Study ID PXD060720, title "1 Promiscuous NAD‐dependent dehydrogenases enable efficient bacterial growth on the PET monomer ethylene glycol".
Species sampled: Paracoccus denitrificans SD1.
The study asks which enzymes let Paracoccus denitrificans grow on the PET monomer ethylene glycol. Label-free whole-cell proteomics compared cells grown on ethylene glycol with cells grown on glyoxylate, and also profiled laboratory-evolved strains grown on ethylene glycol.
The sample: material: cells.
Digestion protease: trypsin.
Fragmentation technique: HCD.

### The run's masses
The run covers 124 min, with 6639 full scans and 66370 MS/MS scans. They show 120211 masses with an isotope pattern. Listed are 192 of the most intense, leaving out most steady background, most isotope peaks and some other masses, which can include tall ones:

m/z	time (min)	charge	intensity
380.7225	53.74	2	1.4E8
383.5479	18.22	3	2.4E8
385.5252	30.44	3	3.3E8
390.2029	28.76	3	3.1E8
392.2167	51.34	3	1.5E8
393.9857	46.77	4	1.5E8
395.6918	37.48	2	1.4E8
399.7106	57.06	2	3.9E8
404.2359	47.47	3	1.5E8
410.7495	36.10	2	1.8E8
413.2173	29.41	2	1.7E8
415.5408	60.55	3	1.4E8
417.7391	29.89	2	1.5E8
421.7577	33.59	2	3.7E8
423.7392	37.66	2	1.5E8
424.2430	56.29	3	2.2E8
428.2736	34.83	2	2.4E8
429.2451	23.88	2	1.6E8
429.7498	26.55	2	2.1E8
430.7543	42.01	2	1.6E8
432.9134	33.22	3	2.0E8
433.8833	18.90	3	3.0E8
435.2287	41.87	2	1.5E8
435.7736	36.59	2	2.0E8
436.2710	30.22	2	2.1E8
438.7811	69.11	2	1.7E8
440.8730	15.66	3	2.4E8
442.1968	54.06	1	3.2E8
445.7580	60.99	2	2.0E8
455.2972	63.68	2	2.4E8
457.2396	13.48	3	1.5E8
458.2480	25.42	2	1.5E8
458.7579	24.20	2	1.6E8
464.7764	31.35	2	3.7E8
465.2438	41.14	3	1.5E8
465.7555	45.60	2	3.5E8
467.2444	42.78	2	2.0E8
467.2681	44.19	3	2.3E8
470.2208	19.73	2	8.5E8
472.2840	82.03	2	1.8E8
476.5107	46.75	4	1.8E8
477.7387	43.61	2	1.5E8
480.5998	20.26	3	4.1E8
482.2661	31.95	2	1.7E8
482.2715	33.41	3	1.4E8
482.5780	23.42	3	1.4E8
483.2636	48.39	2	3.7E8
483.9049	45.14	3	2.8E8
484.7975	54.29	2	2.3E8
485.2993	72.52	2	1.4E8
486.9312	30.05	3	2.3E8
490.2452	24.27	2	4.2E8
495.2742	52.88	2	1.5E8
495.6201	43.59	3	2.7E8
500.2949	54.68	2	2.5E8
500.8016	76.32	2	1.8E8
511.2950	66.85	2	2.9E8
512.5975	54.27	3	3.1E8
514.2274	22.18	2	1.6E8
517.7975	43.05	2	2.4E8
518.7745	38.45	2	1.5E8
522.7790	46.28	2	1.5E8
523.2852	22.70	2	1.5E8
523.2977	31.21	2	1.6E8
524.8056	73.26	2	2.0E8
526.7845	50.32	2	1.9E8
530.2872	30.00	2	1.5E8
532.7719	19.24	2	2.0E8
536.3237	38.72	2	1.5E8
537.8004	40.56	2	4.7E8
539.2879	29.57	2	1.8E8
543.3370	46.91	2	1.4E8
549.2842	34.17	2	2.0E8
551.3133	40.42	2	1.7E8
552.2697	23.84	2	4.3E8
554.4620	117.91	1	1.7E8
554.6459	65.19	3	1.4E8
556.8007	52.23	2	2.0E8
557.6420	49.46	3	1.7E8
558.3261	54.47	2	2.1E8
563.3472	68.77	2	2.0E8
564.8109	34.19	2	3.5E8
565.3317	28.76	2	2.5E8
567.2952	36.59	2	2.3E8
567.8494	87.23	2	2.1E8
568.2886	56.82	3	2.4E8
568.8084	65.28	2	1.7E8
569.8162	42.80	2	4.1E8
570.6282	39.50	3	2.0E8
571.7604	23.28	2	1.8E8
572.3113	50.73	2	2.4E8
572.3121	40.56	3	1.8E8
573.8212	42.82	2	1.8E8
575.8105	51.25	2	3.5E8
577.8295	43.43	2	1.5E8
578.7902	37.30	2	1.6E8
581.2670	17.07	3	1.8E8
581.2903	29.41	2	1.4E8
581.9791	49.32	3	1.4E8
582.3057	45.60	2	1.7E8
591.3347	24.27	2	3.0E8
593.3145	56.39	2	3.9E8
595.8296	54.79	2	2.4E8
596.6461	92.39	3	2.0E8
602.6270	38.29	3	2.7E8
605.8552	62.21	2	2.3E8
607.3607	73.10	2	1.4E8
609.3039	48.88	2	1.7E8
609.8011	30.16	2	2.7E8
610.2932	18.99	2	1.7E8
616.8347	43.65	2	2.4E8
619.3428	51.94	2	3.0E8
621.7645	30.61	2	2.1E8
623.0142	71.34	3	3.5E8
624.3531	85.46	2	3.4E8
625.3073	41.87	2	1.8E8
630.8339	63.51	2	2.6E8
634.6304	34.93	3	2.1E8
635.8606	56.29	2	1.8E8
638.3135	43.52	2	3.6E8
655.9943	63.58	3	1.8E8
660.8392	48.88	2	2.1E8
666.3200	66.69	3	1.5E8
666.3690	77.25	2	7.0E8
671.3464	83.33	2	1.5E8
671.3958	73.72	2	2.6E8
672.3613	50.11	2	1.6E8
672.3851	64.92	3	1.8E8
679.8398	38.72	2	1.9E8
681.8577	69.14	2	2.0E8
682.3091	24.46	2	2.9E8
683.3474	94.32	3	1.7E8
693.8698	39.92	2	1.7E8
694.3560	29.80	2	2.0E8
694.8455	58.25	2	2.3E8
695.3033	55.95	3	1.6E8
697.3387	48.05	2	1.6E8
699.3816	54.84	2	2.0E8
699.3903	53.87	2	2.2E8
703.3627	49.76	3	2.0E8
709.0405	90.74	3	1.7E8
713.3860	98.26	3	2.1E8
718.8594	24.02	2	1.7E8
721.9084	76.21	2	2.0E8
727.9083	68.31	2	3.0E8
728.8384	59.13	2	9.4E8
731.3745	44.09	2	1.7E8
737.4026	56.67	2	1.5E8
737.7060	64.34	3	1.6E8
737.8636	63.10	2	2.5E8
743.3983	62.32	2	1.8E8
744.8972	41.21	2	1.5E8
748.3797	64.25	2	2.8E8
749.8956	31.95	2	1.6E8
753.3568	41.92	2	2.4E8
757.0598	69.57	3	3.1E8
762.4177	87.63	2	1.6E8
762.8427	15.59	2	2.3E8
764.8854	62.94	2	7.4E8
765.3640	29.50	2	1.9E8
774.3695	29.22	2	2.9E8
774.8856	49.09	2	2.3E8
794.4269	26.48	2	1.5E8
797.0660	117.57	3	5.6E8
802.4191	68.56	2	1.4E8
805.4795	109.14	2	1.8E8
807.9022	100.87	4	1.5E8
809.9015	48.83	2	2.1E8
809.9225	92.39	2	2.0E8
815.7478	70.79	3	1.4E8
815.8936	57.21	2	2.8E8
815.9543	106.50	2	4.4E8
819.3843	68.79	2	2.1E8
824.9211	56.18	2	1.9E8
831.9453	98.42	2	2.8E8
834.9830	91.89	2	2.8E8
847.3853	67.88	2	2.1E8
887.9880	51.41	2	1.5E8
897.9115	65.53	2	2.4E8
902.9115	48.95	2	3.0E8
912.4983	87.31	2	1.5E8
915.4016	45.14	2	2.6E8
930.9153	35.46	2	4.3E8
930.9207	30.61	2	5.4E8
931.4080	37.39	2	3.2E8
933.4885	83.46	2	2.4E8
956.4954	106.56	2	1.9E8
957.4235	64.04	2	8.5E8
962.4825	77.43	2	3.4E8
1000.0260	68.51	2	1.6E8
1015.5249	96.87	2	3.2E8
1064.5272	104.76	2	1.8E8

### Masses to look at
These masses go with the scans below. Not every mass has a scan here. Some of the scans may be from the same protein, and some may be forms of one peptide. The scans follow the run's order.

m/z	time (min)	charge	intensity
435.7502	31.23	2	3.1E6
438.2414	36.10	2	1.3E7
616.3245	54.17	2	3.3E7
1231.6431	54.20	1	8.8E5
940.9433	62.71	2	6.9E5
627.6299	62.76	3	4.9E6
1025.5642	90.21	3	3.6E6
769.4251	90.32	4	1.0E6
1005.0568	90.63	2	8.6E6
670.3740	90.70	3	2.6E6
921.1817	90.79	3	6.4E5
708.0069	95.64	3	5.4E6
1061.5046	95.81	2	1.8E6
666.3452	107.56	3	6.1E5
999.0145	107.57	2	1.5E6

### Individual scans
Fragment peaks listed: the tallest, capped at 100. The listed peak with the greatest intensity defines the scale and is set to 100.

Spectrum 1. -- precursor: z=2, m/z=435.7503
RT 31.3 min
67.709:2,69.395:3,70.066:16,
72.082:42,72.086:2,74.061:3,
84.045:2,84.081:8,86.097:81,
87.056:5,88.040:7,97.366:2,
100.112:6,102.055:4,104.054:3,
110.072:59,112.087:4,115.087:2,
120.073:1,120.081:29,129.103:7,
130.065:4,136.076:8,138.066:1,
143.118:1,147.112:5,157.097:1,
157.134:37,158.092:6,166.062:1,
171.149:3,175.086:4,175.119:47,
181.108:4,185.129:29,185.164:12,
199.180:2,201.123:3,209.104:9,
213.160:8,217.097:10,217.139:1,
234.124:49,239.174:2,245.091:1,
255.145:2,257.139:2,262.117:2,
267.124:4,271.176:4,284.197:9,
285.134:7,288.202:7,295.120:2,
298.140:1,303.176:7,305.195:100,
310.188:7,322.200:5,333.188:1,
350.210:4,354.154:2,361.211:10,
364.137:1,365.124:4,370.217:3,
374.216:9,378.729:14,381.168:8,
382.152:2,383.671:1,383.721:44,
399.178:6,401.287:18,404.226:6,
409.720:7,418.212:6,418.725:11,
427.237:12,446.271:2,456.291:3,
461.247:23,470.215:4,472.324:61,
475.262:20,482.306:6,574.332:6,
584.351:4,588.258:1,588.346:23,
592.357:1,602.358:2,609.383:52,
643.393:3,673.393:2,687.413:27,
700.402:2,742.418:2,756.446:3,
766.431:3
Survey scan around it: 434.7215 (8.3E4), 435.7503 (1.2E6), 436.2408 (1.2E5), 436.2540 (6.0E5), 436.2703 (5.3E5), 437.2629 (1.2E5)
Sequence: NFHAILR
Confidence: 90%
Could also be: NFHALLR (confidence 5%)
Mass alone cannot separate the I and L versions.
Fragment matches under the best match:
175.119 → y_1
288.202 → y_2
401.287 → y_3
472.324 → y_4
609.383 → y_5
305.195 → y_5++
756.446 → y_6
378.729 → y_6++
262.117 → b_2
399.178 → b_3
470.215 → b_4
158.092 → y_1-NH3
271.176 → y_2-NH3
592.357 → y_5-NH3
370.217 → y_6-NH3++
245.091 → b_2-NH3
381.168 → b_3-H2O
382.152 → b_3-NH3
87.056 → a_1
234.124 → a_2
427.237 → parent-NH3++
181.108 → internal HA-CO
209.104 → internal HA
257.139 → internal FH-CO
285.134 → internal FH
86.097 → Imm-L/I
110.072 → Imm-H
112.087 → Imm-R-NH3
120.081 → Imm-F
Another precursor seems to contribute: AIVLATGAR (2+, m/z 436.27): b_2 185.129, b_3 284.197, y_3 303.176, y_4 404.226, y_5 475.262, y_6 588.346, y_7 687.413

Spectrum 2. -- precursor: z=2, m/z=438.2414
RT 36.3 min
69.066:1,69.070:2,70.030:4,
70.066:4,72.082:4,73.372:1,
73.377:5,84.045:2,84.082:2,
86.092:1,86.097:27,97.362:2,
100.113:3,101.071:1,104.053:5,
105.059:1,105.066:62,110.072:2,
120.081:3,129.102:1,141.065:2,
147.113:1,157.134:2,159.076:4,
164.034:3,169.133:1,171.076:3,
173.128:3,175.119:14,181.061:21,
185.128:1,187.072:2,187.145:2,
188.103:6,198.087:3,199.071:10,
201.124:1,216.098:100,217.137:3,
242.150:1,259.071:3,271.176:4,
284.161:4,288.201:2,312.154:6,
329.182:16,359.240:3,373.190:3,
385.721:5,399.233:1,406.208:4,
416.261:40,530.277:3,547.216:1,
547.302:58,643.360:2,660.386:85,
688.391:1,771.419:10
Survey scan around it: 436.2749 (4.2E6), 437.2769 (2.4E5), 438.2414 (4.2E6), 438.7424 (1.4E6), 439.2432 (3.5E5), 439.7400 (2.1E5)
Sequence: SQLMGALR
Confidence: 99%
Fragment matches:
175.119 → y_1
288.201 → y_2
359.240 → y_3
416.261 → y_4
547.302 → y_5
660.386 → y_6
216.098 → b_2
329.182 → b_3
271.176 → y_2-NH3
399.233 → y_4-NH3
530.277 → y_5-NH3
643.360 → y_6-NH3
771.419 → y_7-NH3
198.087 → b_2-H2O
199.071 → b_2-NH3
312.154 → b_3-NH3
188.103 → a_2
157.134 → internal AL-CO
185.128 → internal AL
242.150 → internal QL
373.190 → internal QLM
84.045 → Imm-Q-NH3
86.097 → Imm-L/I
101.071 → Imm-Q
104.053 → Imm-M

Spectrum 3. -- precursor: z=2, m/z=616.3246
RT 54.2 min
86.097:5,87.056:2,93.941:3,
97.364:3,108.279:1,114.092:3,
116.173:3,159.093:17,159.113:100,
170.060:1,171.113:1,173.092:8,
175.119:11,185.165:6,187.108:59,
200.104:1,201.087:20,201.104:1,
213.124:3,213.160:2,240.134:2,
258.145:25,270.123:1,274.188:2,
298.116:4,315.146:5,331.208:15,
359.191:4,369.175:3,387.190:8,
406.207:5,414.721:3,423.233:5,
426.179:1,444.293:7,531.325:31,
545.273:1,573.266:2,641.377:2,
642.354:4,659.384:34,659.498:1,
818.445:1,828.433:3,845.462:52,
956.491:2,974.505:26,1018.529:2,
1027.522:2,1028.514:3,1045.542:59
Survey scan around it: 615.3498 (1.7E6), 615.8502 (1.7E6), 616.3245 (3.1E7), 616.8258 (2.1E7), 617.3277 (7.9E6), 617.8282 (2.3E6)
Sequence: SVAEWQSLGVR
Confidence: 99%
Fragment matches:
175.119 → y_1
274.188 → y_2
331.208 → y_3
444.293 → y_4
531.325 → y_5
659.384 → y_6
845.462 → y_7
423.233 → y_7++
974.505 → y_8
1045.542 → y_9
187.108 → b_2
258.145 → b_3
387.190 → b_4
573.266 → b_5
641.377 → y_6-H2O
642.354 → y_6-NH3
828.433 → y_7-NH3
414.721 → y_7-NH3++
956.491 → y_8-H2O
1027.522 → y_9-H2O
1028.514 → y_9-NH3
240.134 → b_3-H2O
369.175 → b_4-H2O
159.113 → a_2
359.191 → a_4
545.273 → a_5
171.113 → internal VA
173.092 → internal AE-CO
201.087 → internal AE
315.146 → internal WQ
86.097 → Imm-L/I
159.093 → Imm-W

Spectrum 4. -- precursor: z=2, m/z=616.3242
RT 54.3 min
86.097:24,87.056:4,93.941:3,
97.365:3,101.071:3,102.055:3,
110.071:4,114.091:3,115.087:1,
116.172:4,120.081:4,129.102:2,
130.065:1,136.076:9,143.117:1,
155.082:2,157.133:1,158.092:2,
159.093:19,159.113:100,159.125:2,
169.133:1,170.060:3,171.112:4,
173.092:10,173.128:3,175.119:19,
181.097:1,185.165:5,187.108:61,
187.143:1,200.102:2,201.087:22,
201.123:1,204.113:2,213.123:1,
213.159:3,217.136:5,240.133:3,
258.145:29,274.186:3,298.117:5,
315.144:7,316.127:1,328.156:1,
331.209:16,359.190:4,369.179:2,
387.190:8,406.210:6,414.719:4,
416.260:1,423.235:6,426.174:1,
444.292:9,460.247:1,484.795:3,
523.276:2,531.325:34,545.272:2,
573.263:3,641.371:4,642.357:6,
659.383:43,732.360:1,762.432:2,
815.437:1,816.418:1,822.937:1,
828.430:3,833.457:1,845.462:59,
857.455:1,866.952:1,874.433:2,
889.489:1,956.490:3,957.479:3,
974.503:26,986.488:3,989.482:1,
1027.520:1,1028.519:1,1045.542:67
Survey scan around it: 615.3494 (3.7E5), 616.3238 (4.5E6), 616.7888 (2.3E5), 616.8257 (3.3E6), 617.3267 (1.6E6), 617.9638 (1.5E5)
The same precursor as scan 3 and at about the same time. Shared peaks include that scan's y_3, y_4, y_5, y_6, y_7, y_7++, y_8 and y_9.
Sequence: SVAEWQSLGVR
Confidence: 99%
Fragment matches:
175.119 → y_1
274.186 → y_2
331.209 → y_3
444.292 → y_4
531.325 → y_5
659.383 → y_6
845.462 → y_7
423.235 → y_7++
974.503 → y_8
1045.542 → y_9
523.276 → y_9++
187.108 → b_2
258.145 → b_3
387.190 → b_4
573.263 → b_5
158.092 → y_1-NH3
641.371 → y_6-H2O
642.357 → y_6-NH3
828.430 → y_7-NH3
414.719 → y_7-NH3++
956.490 → y_8-H2O
957.479 → y_8-NH3
1028.519 → y_9-NH3
240.133 → b_3-H2O
369.179 → b_4-H2O
159.113 → a_2
359.190 → a_4
545.272 → a_5
143.117 → internal VA-CO
171.112 → internal VA
173.092 → internal AE-CO
173.128 → internal SL-CO
201.087 → internal AE
201.123 → internal SL
298.117 → internal EW-H2O
315.144 → internal WQ
316.127 → internal EW
86.097 → Imm-L/I
101.071 → Imm-Q
102.055 → Imm-E
159.093 → Imm-W

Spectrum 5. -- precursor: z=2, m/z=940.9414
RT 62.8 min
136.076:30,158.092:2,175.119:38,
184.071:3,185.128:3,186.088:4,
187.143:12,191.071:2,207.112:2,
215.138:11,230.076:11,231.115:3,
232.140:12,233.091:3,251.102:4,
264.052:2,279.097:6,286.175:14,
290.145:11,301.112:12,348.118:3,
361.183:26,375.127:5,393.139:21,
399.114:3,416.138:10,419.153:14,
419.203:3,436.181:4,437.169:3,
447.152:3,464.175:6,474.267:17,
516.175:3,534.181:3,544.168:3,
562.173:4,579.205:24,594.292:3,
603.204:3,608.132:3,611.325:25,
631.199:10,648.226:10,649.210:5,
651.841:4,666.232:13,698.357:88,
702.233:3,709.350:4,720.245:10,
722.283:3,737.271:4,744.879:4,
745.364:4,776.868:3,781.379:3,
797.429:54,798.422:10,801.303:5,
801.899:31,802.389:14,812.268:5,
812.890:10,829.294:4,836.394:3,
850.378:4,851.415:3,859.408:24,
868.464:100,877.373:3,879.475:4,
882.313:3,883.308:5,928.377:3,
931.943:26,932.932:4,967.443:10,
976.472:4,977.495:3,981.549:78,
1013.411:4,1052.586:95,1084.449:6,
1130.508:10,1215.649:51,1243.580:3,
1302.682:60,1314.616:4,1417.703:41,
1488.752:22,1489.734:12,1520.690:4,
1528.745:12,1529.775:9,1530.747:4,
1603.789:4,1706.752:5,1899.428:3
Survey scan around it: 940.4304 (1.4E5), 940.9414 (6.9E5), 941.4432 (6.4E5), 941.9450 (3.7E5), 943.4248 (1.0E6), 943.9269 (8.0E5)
Sequence: YN[Deamidated]NADSYALAVSHLADR
Confidence: 98%
Fragment matches:
175.119 → y_1
290.145 → y_2
361.183 → y_3
474.267 → y_4
611.325 → y_5
698.357 → y_6
797.429 → y_7
868.464 → y_8
981.549 → y_9
1052.586 → y_10
1215.649 → y_11
1302.682 → y_12
651.841 → y_12++
1417.703 → y_13
709.350 → y_13++
1488.752 → y_14
744.879 → y_14++
801.899 → y_15++
859.408 → y_16++
279.097 → b_2
393.139 → b_3
464.175 → b_4
579.205 → b_5
666.232 → b_6
829.294 → b_7
1013.411 → b_9
1084.449 → b_10
1520.690 → b_14
1706.752 → b_16
158.092 → y_1-NH3
594.292 → y_5-NH3
375.127 → b_3-H2O
447.152 → b_4-NH3
562.173 → b_5-NH3
648.226 → b_6-H2O
649.210 → b_6-NH3
812.268 → b_7-NH3
882.313 → b_8-H2O
883.308 → b_8-NH3
251.102 → a_2
436.181 → a_4
801.303 → a_7
931.943 → parent-H2O++
185.128 → internal AL
186.088 → internal NA
230.076 → internal N[Deamidated]N
301.112 → internal N[Deamidated]NA
416.138 → internal N[Deamidated]NAD
437.169 → internal ADSY
136.076 → Imm-Y

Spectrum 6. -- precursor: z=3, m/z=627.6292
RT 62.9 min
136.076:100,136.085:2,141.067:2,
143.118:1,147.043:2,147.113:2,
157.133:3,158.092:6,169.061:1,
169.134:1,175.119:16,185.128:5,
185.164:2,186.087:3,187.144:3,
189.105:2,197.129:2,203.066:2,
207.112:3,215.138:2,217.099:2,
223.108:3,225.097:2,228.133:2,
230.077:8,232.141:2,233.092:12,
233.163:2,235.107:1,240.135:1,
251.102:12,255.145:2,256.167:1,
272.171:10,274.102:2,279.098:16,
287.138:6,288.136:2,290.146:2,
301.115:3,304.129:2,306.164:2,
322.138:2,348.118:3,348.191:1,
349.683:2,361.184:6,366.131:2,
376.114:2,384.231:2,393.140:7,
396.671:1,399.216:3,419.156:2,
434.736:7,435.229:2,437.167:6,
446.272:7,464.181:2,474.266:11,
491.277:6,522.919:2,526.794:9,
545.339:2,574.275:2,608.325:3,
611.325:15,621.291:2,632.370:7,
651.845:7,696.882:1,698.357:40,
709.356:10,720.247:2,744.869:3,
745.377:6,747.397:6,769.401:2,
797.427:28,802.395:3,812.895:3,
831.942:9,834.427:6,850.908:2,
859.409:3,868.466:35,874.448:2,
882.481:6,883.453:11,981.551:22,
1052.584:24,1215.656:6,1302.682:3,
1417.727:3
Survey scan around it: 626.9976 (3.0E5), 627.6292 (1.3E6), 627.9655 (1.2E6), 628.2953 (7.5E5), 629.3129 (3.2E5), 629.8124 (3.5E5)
The same neutral mass as scan 5, in a different charge state and at about the same time. Recurring here: scan 5's y_9, y_10, y_11, y_12, y_12++, y_13++, y_14++ and y_16++.
Sequence: YN[Deamidated]NADSYALAVSHLADR
Confidence: 95%
Could also be: YNN[Deamidated]ADSYALAVSHLADR (confidence 5%)
These differ only in where the modification sits.
Fragment matches under the best match:
175.119 → y_1
290.146 → y_2
361.184 → y_3
474.266 → y_4
611.325 → y_5
306.164 → y_5++
698.357 → y_6
349.683 → y_6++
797.427 → y_7
399.216 → y_7++
868.466 → y_8
434.736 → y_8++
981.551 → y_9
491.277 → y_9++
1052.584 → y_10
526.794 → y_10++
1215.656 → y_11
608.325 → y_11++
1302.682 → y_12
651.845 → y_12++
709.356 → y_13++
744.869 → y_14++
859.409 → y_16++
279.098 → b_2
393.140 → b_3
464.181 → b_4
158.092 → y_1-NH3
850.908 → y_16-NH3++
376.114 → b_3-NH3
251.102 → a_2
157.133 → internal AL-CO
185.128 → internal AL
186.087 → internal NA
203.066 → internal DS
207.112 → internal YA-CO
225.097 → internal SH
230.077 → internal N[Deamidated]N
235.107 → internal YA
256.167 → internal ALA
274.102 → internal ADS
301.115 → internal N[Deamidated]NA
304.129 → internal SYA-H2O
322.138 → internal SYA
348.118 → internal DSY-H2O
348.191 → internal YAL
366.131 → internal DSY
437.167 → internal ADSY
136.076 → Imm-Y
745.377 → y_14++ M+1

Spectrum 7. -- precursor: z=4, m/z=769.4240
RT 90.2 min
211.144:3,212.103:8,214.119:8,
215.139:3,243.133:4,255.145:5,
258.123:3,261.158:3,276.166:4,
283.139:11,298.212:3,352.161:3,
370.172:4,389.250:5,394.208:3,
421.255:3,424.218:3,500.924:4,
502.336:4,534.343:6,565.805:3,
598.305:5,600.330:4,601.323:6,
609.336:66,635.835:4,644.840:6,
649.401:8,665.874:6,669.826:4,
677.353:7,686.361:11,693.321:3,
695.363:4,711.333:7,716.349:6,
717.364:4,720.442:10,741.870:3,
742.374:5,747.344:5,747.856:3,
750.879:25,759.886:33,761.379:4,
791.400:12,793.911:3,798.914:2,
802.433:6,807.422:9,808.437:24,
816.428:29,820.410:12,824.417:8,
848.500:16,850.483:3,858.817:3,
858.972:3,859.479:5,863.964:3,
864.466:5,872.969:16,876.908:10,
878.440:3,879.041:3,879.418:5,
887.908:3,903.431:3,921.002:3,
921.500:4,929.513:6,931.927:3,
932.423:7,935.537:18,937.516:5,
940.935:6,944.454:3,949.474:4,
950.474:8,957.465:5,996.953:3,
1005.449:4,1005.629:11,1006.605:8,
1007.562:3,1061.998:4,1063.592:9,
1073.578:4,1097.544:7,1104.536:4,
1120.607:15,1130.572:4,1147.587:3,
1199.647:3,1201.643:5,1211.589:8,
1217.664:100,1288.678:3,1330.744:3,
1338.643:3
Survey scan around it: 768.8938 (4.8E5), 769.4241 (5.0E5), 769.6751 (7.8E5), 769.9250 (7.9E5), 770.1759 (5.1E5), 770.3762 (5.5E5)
Sequence: QANQRPLPPAGASTELIIPGGASGAAFLITR
Confidence: 98%
Fragment matches:
276.166 → y_2
389.250 → y_3
502.336 → y_4
649.401 → y_5
720.442 → y_6
848.500 → y_8
935.537 → y_9
1063.592 → y_11
1120.607 → y_12
1217.664 → y_13
609.336 → y_13++
1330.744 → y_14
665.874 → y_14++
937.516 → y_19++
598.305 → b_5
695.363 → b_6
808.437 → b_7
1073.578 → b_10
565.805 → b_11++
1201.643 → b_12
601.323 → b_12++
1288.678 → b_13
644.840 → b_13++
759.886 → b_15++
816.428 → b_16++
872.969 → b_17++
929.513 → b_18++
1199.647 → y_13-H2O
600.330 → y_13-H2O++
677.353 → b_6-H2O
635.835 → b_13-H2O++
686.361 → b_14-H2O++
750.879 → b_15-H2O++
807.422 → b_16-H2O++
863.964 → b_17-H2O++
864.466 → b_17-NH3++
921.002 → b_18-NH3++
211.144 → internal PL
212.103 → internal PGG
215.139 → internal IT
243.133 → internal EL
261.158 → internal FL
283.139 → internal PGGA
370.172 → internal PGGAS
394.208 → internal PPAGA
921.500 → b_18-NH3++ M+1

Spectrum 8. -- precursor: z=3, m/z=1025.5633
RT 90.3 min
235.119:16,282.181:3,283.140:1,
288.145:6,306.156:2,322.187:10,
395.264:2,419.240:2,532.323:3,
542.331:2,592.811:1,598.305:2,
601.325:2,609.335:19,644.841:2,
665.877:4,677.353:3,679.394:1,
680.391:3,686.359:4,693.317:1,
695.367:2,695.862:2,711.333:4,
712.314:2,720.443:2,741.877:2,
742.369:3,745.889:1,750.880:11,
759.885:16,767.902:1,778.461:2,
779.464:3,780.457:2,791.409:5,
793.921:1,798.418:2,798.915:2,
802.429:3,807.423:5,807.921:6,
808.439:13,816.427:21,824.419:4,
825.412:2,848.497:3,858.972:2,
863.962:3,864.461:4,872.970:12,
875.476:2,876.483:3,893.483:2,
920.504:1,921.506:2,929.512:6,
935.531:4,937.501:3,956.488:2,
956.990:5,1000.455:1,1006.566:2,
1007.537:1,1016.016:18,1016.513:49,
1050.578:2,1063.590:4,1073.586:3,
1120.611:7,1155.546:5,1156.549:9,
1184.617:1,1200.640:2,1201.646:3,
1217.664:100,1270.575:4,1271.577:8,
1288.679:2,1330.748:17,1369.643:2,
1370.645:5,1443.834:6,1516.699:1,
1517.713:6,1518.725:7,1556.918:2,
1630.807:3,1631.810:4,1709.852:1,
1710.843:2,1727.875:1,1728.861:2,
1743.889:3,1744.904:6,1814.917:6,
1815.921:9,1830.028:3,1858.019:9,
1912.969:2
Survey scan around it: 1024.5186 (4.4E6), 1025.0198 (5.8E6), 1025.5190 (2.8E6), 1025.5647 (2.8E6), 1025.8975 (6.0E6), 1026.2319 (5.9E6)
The same neutral mass as scan 7, in a different charge state and at about the same time. Recurring here: scan 7's y_8, y_9, y_11, y_12, y_13, y_13++, y_14 and y_14++.
Sequence: QANQRPLPPAGASTELIIPGGASGAAFLITR
Confidence: 99%
Fragment matches:
720.443 → y_6
848.497 → y_8
935.531 → y_9
1006.566 → y_10
1063.590 → y_11
1120.611 → y_12
1217.664 → y_13
609.335 → y_13++
1330.748 → y_14
665.877 → y_14++
1443.834 → y_15
1556.918 → y_16
598.305 → b_5
808.439 → b_7
1073.586 → b_10
1201.646 → b_12
601.325 → b_12++
1288.679 → b_13
644.841 → b_13++
759.885 → b_15++
816.427 → b_16++
872.970 → b_17++
1858.019 → b_18
929.512 → b_18++
1200.640 → y_13-NH3
677.353 → b_6-H2O
791.409 → b_7-NH3
1184.617 → b_12-NH3
592.811 → b_12-NH3++
686.359 → b_14-H2O++
750.880 → b_15-H2O++
807.423 → b_16-H2O++
807.921 → b_16-NH3++
863.962 → b_17-H2O++
864.461 → b_17-NH3++
920.504 → b_18-H2O++
1830.028 → a_18
283.140 → internal PGGA
Another precursor seems to contribute: HPALLFVDGVSSIGSMDFR (2+, m/z 1024.52): b_2 235.119, b_3 306.156, y_2 322.187, b_4 419.240, b_5 532.323, b_6 679.394, b_7 778.461, b_8 893.483, y_11 1155.546, y_12 1270.575, y_13 1369.643

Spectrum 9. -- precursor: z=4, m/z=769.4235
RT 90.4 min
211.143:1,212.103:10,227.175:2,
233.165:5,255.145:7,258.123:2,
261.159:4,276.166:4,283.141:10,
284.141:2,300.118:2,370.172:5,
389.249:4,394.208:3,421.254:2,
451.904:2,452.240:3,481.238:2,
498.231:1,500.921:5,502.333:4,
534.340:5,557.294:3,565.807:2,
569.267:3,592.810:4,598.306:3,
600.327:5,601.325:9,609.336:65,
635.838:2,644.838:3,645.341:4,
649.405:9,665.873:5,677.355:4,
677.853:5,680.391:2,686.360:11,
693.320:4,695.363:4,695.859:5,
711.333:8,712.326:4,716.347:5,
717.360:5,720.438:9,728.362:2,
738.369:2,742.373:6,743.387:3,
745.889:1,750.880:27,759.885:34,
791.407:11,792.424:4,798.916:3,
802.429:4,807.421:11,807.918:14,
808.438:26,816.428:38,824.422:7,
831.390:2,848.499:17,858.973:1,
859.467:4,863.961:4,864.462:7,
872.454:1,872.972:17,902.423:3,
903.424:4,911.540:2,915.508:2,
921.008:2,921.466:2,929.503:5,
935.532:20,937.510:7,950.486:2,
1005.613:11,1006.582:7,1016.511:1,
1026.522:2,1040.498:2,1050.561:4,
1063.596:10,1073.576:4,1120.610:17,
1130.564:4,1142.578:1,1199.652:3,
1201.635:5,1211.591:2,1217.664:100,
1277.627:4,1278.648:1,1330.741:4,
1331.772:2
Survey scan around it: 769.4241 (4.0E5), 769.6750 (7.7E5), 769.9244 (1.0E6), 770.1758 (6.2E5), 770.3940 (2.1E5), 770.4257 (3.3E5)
Same precursor as scan 7 and at about the same time. Shared peaks include scan 7's y_9, y_11, y_12, y_13, y_13++, y_14, y_14++ and y_19++.
Sequence: QANQRPLPPAGASTELIIPGGASGAAFLITR
Confidence: 99%
Fragment matches:
276.166 → y_2
389.249 → y_3
502.333 → y_4
649.405 → y_5
720.438 → y_6
848.499 → y_8
935.532 → y_9
1006.582 → y_10
1063.596 → y_11
1120.610 → y_12
1217.664 → y_13
609.336 → y_13++
1330.741 → y_14
665.873 → y_14++
937.510 → y_19++
598.306 → b_5
695.363 → b_6
808.438 → b_7
1073.576 → b_10
565.807 → b_11++
1201.635 → b_12
601.325 → b_12++
644.838 → b_13++
759.885 → b_15++
816.428 → b_16++
872.972 → b_17++
929.503 → b_18++
1199.652 → y_13-H2O
600.327 → y_13-H2O++
677.355 → b_6-H2O
791.407 → b_7-NH3
557.294 → b_11-NH3++
592.810 → b_12-NH3++
635.838 → b_13-H2O++
686.360 → b_14-H2O++
750.880 → b_15-H2O++
807.421 → b_16-H2O++
807.918 → b_16-NH3++
863.961 → b_17-H2O++
864.462 → b_17-NH3++
921.008 → b_18-NH3++
1278.648 → b_27-NH3++
211.143 → internal PL
212.103 → internal PGG
227.175 → internal LI
233.165 → internal FL-CO
261.159 → internal FL
283.141 → internal PGGA
370.172 → internal PGGAS
394.208 → internal PPAGA
481.238 → internal PPAGAS
645.341 → b_13++ M+1

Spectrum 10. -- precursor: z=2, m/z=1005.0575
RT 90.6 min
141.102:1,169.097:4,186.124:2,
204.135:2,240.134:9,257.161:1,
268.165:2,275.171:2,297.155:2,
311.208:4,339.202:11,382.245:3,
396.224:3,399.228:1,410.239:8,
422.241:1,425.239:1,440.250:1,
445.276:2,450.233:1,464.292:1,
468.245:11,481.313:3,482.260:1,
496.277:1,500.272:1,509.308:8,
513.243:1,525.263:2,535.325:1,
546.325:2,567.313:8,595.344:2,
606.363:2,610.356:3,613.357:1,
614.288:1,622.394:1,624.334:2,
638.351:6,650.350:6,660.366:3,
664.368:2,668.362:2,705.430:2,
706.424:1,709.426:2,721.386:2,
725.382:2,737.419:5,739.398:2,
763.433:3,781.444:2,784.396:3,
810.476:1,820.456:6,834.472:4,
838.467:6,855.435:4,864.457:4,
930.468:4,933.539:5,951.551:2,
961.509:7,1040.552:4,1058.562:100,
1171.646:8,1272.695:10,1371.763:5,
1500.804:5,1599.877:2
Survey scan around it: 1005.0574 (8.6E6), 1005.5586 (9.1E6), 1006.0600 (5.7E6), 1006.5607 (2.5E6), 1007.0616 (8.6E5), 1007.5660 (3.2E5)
Sequence: GLPAAVEVTLPPGFNTGLAGK
Confidence: 99%
Fragment matches:
204.135 → y_2
275.171 → y_3
445.276 → y_5
546.325 → y_6
660.366 → y_7
864.457 → y_9
961.509 → y_10
1058.562 → y_11
1171.646 → y_12
1272.695 → y_13
1371.763 → y_14
1500.804 → y_15
1599.877 → y_16
268.165 → b_3
339.202 → b_4
410.239 → b_5
509.308 → b_6
638.351 → b_7
737.419 → b_8
838.467 → b_9
951.551 → b_10
186.124 → y_2-H2O
257.161 → y_3-H2O
1040.552 → y_11-H2O
820.456 → b_9-H2O
933.539 → b_10-H2O
311.208 → a_4
382.245 → a_5
481.313 → a_6
610.356 → a_7
709.426 → a_8
810.476 → a_9
141.102 → internal PA-CO
169.097 → internal PA
240.134 → internal PAA
468.245 → internal PAAVE
513.243 → internal PPGFN
567.313 → internal PAAVEV

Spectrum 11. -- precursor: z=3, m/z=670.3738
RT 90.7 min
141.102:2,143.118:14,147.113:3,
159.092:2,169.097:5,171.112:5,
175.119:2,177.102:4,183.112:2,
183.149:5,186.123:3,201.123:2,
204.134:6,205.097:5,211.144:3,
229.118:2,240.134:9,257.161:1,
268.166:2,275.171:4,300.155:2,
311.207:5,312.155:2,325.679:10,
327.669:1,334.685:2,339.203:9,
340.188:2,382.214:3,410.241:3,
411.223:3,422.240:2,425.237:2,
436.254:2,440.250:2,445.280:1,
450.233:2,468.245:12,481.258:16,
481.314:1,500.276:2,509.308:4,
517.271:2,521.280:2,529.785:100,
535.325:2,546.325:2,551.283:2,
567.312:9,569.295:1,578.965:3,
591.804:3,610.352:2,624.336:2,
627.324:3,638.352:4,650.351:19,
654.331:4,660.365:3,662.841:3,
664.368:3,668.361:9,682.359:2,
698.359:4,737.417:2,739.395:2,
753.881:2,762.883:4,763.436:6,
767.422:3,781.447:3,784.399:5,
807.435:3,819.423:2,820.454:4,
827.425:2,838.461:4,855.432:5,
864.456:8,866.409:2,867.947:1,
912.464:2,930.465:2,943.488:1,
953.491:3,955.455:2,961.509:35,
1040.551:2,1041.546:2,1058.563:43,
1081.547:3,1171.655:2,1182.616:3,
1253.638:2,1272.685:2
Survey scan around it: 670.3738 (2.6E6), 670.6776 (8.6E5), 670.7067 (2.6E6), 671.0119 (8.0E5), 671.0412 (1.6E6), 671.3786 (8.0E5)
The same neutral mass as scan 10, in a different charge state and at about the same time. Recurring here: that scan's y_5, y_6, y_7, y_9, y_10, y_11, y_12 and y_13.
Sequence: GLPAAVEVTLPPGFNTGLAGK
Confidence: 99%
Fragment matches:
147.113 → y_1
204.134 → y_2
275.171 → y_3
445.280 → y_5
546.325 → y_6
660.365 → y_7
807.435 → y_8
864.456 → y_9
961.509 → y_10
481.258 → y_10++
1058.563 → y_11
529.785 → y_11++
1171.655 → y_12
1272.685 → y_13
171.112 → b_2
268.166 → b_3
339.203 → b_4
410.241 → b_5
509.308 → b_6
638.352 → b_7
737.417 → b_8
838.461 → b_9
186.123 → y_2-H2O
257.161 → y_3-H2O
1040.551 → y_11-H2O
1041.546 → y_11-NH3
820.454 → b_9-H2O
143.118 → a_2
311.207 → a_4
481.314 → a_6
610.352 → a_7
664.368 → parent-H2O+++
141.102 → internal PA-CO
169.097 → internal PA
177.102 → internal GF-CO
183.112 → internal VT-H2O
183.149 → internal LP-CO
201.123 → internal VT
205.097 → internal GF
211.144 → internal LP
229.118 → internal VE
240.134 → internal PAA
300.155 → internal AVE
468.245 → internal PAAVE
567.312 → internal PAAVEV

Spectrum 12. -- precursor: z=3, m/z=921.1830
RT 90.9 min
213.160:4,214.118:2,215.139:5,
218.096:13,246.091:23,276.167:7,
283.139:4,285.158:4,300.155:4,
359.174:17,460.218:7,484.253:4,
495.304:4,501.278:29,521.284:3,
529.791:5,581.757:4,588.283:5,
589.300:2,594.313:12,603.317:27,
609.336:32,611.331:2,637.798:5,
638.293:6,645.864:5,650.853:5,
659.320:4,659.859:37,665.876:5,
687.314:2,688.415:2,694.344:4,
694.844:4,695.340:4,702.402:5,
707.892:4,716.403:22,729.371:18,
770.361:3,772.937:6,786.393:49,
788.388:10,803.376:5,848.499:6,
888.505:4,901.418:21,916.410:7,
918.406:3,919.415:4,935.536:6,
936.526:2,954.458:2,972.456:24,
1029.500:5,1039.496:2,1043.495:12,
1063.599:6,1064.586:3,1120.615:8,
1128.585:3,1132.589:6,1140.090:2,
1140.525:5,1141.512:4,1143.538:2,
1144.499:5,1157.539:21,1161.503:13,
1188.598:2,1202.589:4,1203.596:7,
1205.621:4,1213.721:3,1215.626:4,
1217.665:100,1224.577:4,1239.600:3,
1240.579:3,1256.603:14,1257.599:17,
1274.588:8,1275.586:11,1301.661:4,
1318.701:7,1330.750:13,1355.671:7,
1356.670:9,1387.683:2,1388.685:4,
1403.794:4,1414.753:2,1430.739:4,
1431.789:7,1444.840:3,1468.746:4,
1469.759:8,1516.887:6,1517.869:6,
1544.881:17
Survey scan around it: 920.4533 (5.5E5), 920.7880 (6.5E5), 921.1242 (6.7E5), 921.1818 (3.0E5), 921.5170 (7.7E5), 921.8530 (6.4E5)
Against scan 9, the neutral mass is about 313.14 Da lighter. The peaks in common include scan 9's y_8, y_9, y_11, y_12, y_13, y_13++, y_14 and y_14++. Shifted by that mass, divided by the ion's charge: scan 9's b_7 to 495.304 (b_4 here), b_12 to 888.505 (b_9 here), b_15++ to 603.317 (b_12++ here), b_16++ to 659.859 (b_13++ here), b_17++ to 716.403 (b_14++ here).
Sequence: QRPLPPAGASTELIIPGGASGAAFLITR
Confidence: 90%
Fragment matches:
276.167 → y_2
848.499 → y_8
935.536 → y_9
1063.599 → y_11
1120.615 → y_12
1217.665 → y_13
609.336 → y_13++
1330.750 → y_14
665.876 → y_14++
495.304 → b_4
888.505 → b_9
1205.621 → b_12
603.317 → b_12++
1318.701 → b_13
659.859 → b_13++
1431.789 → b_14
716.403 → b_14++
1544.881 → b_15
772.937 → b_15++
529.791 → b_11-H2O++
1188.598 → b_12-NH3
594.313 → b_12-H2O++
650.853 → b_13-H2O++
707.892 → b_14-NH3++
1403.794 → a_14
1516.887 → a_15
283.139 → internal PGGA

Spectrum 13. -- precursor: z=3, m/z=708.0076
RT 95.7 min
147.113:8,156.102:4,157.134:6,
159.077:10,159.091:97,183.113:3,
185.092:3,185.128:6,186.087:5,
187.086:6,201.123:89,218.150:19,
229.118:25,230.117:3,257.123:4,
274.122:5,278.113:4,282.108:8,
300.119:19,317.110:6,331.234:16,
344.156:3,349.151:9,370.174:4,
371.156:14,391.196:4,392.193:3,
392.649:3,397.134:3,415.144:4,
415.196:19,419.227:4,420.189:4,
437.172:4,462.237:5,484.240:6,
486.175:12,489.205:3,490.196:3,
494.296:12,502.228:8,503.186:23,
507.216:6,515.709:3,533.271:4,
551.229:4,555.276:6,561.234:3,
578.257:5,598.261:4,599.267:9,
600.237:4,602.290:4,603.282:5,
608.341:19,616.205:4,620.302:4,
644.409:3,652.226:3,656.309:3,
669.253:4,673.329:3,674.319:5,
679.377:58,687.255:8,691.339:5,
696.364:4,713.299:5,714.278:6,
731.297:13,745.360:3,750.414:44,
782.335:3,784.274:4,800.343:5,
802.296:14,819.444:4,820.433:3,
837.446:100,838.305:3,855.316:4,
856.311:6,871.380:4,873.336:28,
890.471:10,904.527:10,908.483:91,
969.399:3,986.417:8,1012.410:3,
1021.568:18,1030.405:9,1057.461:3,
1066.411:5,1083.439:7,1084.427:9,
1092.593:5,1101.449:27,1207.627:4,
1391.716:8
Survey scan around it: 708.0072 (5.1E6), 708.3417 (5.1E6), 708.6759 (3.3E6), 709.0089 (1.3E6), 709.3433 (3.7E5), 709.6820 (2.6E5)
Sequence: DIWSNDPSDALASAANYLAK
Confidence: 99%
Fragment matches:
147.113 → y_1
218.150 → y_2
331.234 → y_3
494.296 → y_4
608.341 → y_5
679.377 → y_6
750.414 → y_7
837.446 → y_8
419.227 → y_8++
908.483 → y_9
1021.568 → y_10
1207.627 → y_12
1391.716 → y_14
696.364 → y_14++
229.118 → b_2
415.196 → b_3
502.228 → b_4
731.297 → b_6
1030.405 → b_9
1101.449 → b_10
890.471 → y_9-H2O
745.360 → y_15-NH3++
598.261 → b_5-H2O
714.278 → b_6-NH3
1083.439 → b_10-H2O
1084.427 → b_10-NH3
201.123 → a_2
157.134 → internal AL-CO
159.077 → internal AS
185.092 → internal PS
185.128 → internal AL
186.087 → internal AN
257.123 → internal AAN
278.113 → internal NY
282.108 → internal DPS-H2O
300.119 → internal DPS
317.110 → internal SND
344.156 → internal SAAN
349.151 → internal ANY
371.156 → internal PSDA
391.196 → internal NYL
415.144 → internal DPSD
420.189 → internal AANY
462.237 → internal ANYL
484.240 → internal PSDAL
503.186 → internal WSND
555.276 → internal PSDALA
159.091 → Imm-W

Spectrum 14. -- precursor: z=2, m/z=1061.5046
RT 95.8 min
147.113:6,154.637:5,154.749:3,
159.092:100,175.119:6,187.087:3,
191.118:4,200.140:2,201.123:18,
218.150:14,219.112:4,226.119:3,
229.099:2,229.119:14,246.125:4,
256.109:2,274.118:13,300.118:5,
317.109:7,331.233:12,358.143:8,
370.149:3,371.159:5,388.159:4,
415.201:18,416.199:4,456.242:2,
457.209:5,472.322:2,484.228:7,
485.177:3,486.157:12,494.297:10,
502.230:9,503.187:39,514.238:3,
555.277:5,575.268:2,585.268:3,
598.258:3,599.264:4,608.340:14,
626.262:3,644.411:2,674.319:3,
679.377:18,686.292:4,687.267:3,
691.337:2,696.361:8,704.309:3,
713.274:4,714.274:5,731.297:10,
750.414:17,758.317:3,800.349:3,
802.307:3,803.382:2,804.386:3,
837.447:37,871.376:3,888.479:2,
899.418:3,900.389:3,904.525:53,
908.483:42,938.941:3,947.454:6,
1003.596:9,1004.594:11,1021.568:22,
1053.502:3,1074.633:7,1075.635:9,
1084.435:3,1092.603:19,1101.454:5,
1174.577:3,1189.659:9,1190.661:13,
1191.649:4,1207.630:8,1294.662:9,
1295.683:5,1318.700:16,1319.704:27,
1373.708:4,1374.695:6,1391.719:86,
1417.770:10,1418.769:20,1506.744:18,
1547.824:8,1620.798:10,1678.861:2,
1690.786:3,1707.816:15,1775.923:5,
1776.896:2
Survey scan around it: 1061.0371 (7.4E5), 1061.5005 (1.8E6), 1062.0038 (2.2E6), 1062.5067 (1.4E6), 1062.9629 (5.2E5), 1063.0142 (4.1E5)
Same neutral mass as scan 13, in a different charge state and at about the same time. Recurring here: that scan's y_6, y_7, y_8, y_9, y_10, y_12, y_14 and y_14++.
Sequence: DIWSNDPSDALASAANYLAK
Confidence: 99%
Fragment matches:
147.113 → y_1
218.150 → y_2
331.233 → y_3
494.297 → y_4
608.340 → y_5
679.377 → y_6
750.414 → y_7
837.447 → y_8
908.483 → y_9
1021.568 → y_10
1092.603 → y_11
1207.630 → y_12
1294.662 → y_13
1391.719 → y_14
696.361 → y_14++
1506.744 → y_15
1620.798 → y_16
1707.816 → y_17
947.454 → y_18++
229.119 → b_2
415.201 → b_3
502.230 → b_4
731.297 → b_6
1101.454 → b_10
200.140 → y_2-H2O
1373.708 → y_14-H2O
1374.695 → y_14-NH3
1690.786 → y_17-NH3
938.941 → y_18-NH3++
598.258 → b_5-H2O
714.274 → b_6-NH3
201.123 → a_2
246.125 → internal WS-CO
256.109 → internal WS-H2O
274.118 → internal WS
300.118 → internal DPS
317.109 → internal SND
370.149 → internal WSN-H2O
371.159 → internal PSDA
388.159 → internal WSN
503.187 → internal WSND
555.277 → internal PSDALA
159.092 → Imm-W

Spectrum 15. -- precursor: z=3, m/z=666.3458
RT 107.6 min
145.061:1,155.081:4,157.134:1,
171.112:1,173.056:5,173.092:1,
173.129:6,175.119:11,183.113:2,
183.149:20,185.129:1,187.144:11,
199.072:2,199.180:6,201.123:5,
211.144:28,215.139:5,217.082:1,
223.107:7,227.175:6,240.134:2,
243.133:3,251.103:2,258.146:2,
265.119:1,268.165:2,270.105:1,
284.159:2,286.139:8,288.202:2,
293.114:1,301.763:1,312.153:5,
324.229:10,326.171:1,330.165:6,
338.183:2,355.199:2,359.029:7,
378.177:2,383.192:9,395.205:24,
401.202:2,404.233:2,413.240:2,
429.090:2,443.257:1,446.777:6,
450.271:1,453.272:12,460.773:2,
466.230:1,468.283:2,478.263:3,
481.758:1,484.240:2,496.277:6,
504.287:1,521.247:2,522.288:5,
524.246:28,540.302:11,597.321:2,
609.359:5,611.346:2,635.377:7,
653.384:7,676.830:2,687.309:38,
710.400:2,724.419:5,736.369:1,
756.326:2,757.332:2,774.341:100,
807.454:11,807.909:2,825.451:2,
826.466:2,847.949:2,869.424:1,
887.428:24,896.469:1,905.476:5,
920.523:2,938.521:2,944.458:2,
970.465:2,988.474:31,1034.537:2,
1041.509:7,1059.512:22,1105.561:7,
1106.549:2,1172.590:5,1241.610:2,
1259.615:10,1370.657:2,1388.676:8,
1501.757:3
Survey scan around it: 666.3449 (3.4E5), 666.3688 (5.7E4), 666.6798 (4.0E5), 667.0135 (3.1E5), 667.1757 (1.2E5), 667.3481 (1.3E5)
Sequence: GDLPLIESLATLSYEGYR
Confidence: 99%
Fragment matches:
175.119 → y_1
338.183 → y_2
395.205 → y_3
524.246 → y_4
687.309 → y_5
774.341 → y_6
887.428 → y_7
988.474 → y_8
1059.512 → y_9
1172.590 → y_10
1259.615 → y_11
1388.676 → y_12
1501.757 → y_13
173.056 → b_2
286.139 → b_3
383.192 → b_4
496.277 → b_5
609.359 → b_6
938.521 → b_9
378.177 → y_3-NH3
756.326 → y_6-H2O
869.424 → y_7-H2O
970.465 → y_8-H2O
1041.509 → y_9-H2O
521.247 → y_9-H2O++
1241.610 → y_11-H2O
1370.657 → y_12-H2O
478.263 → b_5-H2O
145.061 → a_2
258.146 → a_3
355.199 → a_4
468.283 → a_5
155.081 → internal AT-H2O
157.134 → internal LA-CO
173.092 → internal AT
173.129 → internal SL-CO
183.113 → internal SL-H2O
183.149 → internal LP-CO
185.129 → internal LA
187.144 → internal TL-CO
199.072 → internal ES-H2O
199.180 → internal LI-CO
201.123 → internal SL
211.144 → internal LP
215.139 → internal TL
217.082 → internal ES
223.107 → internal SY-CO
227.175 → internal LI
243.133 → internal IE
251.103 → internal SY
265.119 → internal YE-CO
293.114 → internal YE
312.153 → internal IES-H2O
324.229 → internal LPL
326.171 → internal DLP
330.165 → internal IES
401.202 → internal ESLA
453.272 → internal PLIE
540.302 → internal PLIES
653.384 → internal PLIESL

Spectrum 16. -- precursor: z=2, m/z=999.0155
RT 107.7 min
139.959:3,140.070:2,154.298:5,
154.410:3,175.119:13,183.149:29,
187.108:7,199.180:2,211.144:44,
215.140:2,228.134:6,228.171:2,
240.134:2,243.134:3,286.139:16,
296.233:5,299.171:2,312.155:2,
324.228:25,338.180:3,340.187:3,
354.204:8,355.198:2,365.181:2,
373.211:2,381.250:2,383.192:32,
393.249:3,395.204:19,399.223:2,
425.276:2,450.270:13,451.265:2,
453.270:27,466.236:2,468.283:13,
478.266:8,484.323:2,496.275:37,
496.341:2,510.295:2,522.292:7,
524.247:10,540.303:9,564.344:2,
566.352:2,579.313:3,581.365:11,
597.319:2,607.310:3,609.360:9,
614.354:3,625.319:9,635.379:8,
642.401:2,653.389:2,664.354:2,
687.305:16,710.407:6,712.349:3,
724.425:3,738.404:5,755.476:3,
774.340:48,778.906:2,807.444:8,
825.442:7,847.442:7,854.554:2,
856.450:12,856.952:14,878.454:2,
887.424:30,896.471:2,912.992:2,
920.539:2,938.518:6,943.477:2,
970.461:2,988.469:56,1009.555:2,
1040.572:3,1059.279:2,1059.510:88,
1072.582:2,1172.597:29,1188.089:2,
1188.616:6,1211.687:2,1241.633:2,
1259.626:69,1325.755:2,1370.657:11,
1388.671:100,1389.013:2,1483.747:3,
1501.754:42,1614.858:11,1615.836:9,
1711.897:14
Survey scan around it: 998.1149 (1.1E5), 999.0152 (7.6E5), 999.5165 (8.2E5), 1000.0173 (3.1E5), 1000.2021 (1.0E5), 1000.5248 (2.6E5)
Same neutral mass as scan 15, in a different charge state and at about the same time. Recurring here: scan 15's y_6, y_7, y_8, y_9, y_10, y_11, y_12 and y_13.
Sequence: GDLPLIESLATLSYEGYR
Confidence: 99%
Fragment matches:
175.119 → y_1
338.180 → y_2
395.204 → y_3
524.247 → y_4
687.305 → y_5
774.340 → y_6
887.424 → y_7
988.469 → y_8
1059.510 → y_9
1172.597 → y_10
1259.626 → y_11
1388.671 → y_12
1501.754 → y_13
1711.897 → y_15
856.450 → y_15++
912.992 → y_16++
286.139 → b_3
383.192 → b_4
496.275 → b_5
609.360 → b_6
738.404 → b_7
825.442 → b_8
938.518 → b_9
1009.555 → b_10
970.461 → y_8-H2O
1370.657 → y_12-H2O
1483.747 → y_13-H2O
847.442 → y_15-H2O++
365.181 → b_4-H2O
478.266 → b_5-H2O
355.198 → a_4
468.283 → a_5
581.365 → a_6
710.407 → a_7
183.149 → internal LP-CO
211.144 → internal LP
215.140 → internal TL
243.134 → internal IE
324.228 → internal LPL
453.270 → internal PLIE
540.303 → internal PLIES
653.389 → internal PLIESL
856.952 → y_15++ M+1

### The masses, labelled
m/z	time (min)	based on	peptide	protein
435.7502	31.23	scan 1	NFHAILR	Lytic murein transglycosylase (A1B2K6)
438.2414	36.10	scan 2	SQLMGALR	Lytic murein transglycosylase (A1B2K6)
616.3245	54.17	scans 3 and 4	SVAEWQSLGVR	Lytic murein transglycosylase (A1B2K6)
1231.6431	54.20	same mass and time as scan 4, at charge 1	SVAEWQSLGVR	Lytic murein transglycosylase (A1B2K6)
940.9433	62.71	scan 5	YN[Deamidated]NADSYALAVSHLADR	Lytic murein transglycosylase (A1B2K6)
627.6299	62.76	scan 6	YN[Deamidated]NADSYALAVSHLADR (site uncertain)	Lytic murein transglycosylase (A1B2K6)
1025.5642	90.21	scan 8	QANQRPLPPAGASTELIIPGGASGAAFLITR	Lytic murein transglycosylase (A1B2K6)
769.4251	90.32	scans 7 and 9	QANQRPLPPAGASTELIIPGGASGAAFLITR	Lytic murein transglycosylase (A1B2K6)
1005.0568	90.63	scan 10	GLPAAVEVTLPPGFNTGLAGK	Lytic murein transglycosylase (A1B2K6)
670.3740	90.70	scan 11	GLPAAVEVTLPPGFNTGLAGK	Lytic murein transglycosylase (A1B2K6)
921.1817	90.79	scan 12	QRPLPPAGASTELIIPGGASGAAFLITR	Lytic murein transglycosylase (A1B2K6)
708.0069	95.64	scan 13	DIWSNDPSDALASAANYLAK	Lytic murein transglycosylase (A1B2K6)
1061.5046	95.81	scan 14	DIWSNDPSDALASAANYLAK	Lytic murein transglycosylase (A1B2K6)
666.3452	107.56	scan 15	GDLPLIESLATLSYEGYR	Lytic murein transglycosylase (A1B2K6)
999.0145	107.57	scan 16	GDLPLIESLATLSYEGYR	Lytic murein transglycosylase (A1B2K6)

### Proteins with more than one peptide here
- Scans 1, 2, 3, 4, 5, 6, 7, 8, 9, 10, 11, 12, 13, 14, 15 and 16: 9 peptides of Lytic murein transglycosylase (Pden_1653, A1B2K6). These scans cover residues 157-174, 180-187, 231-250, 256-276 and 281-346 of its 424 residues.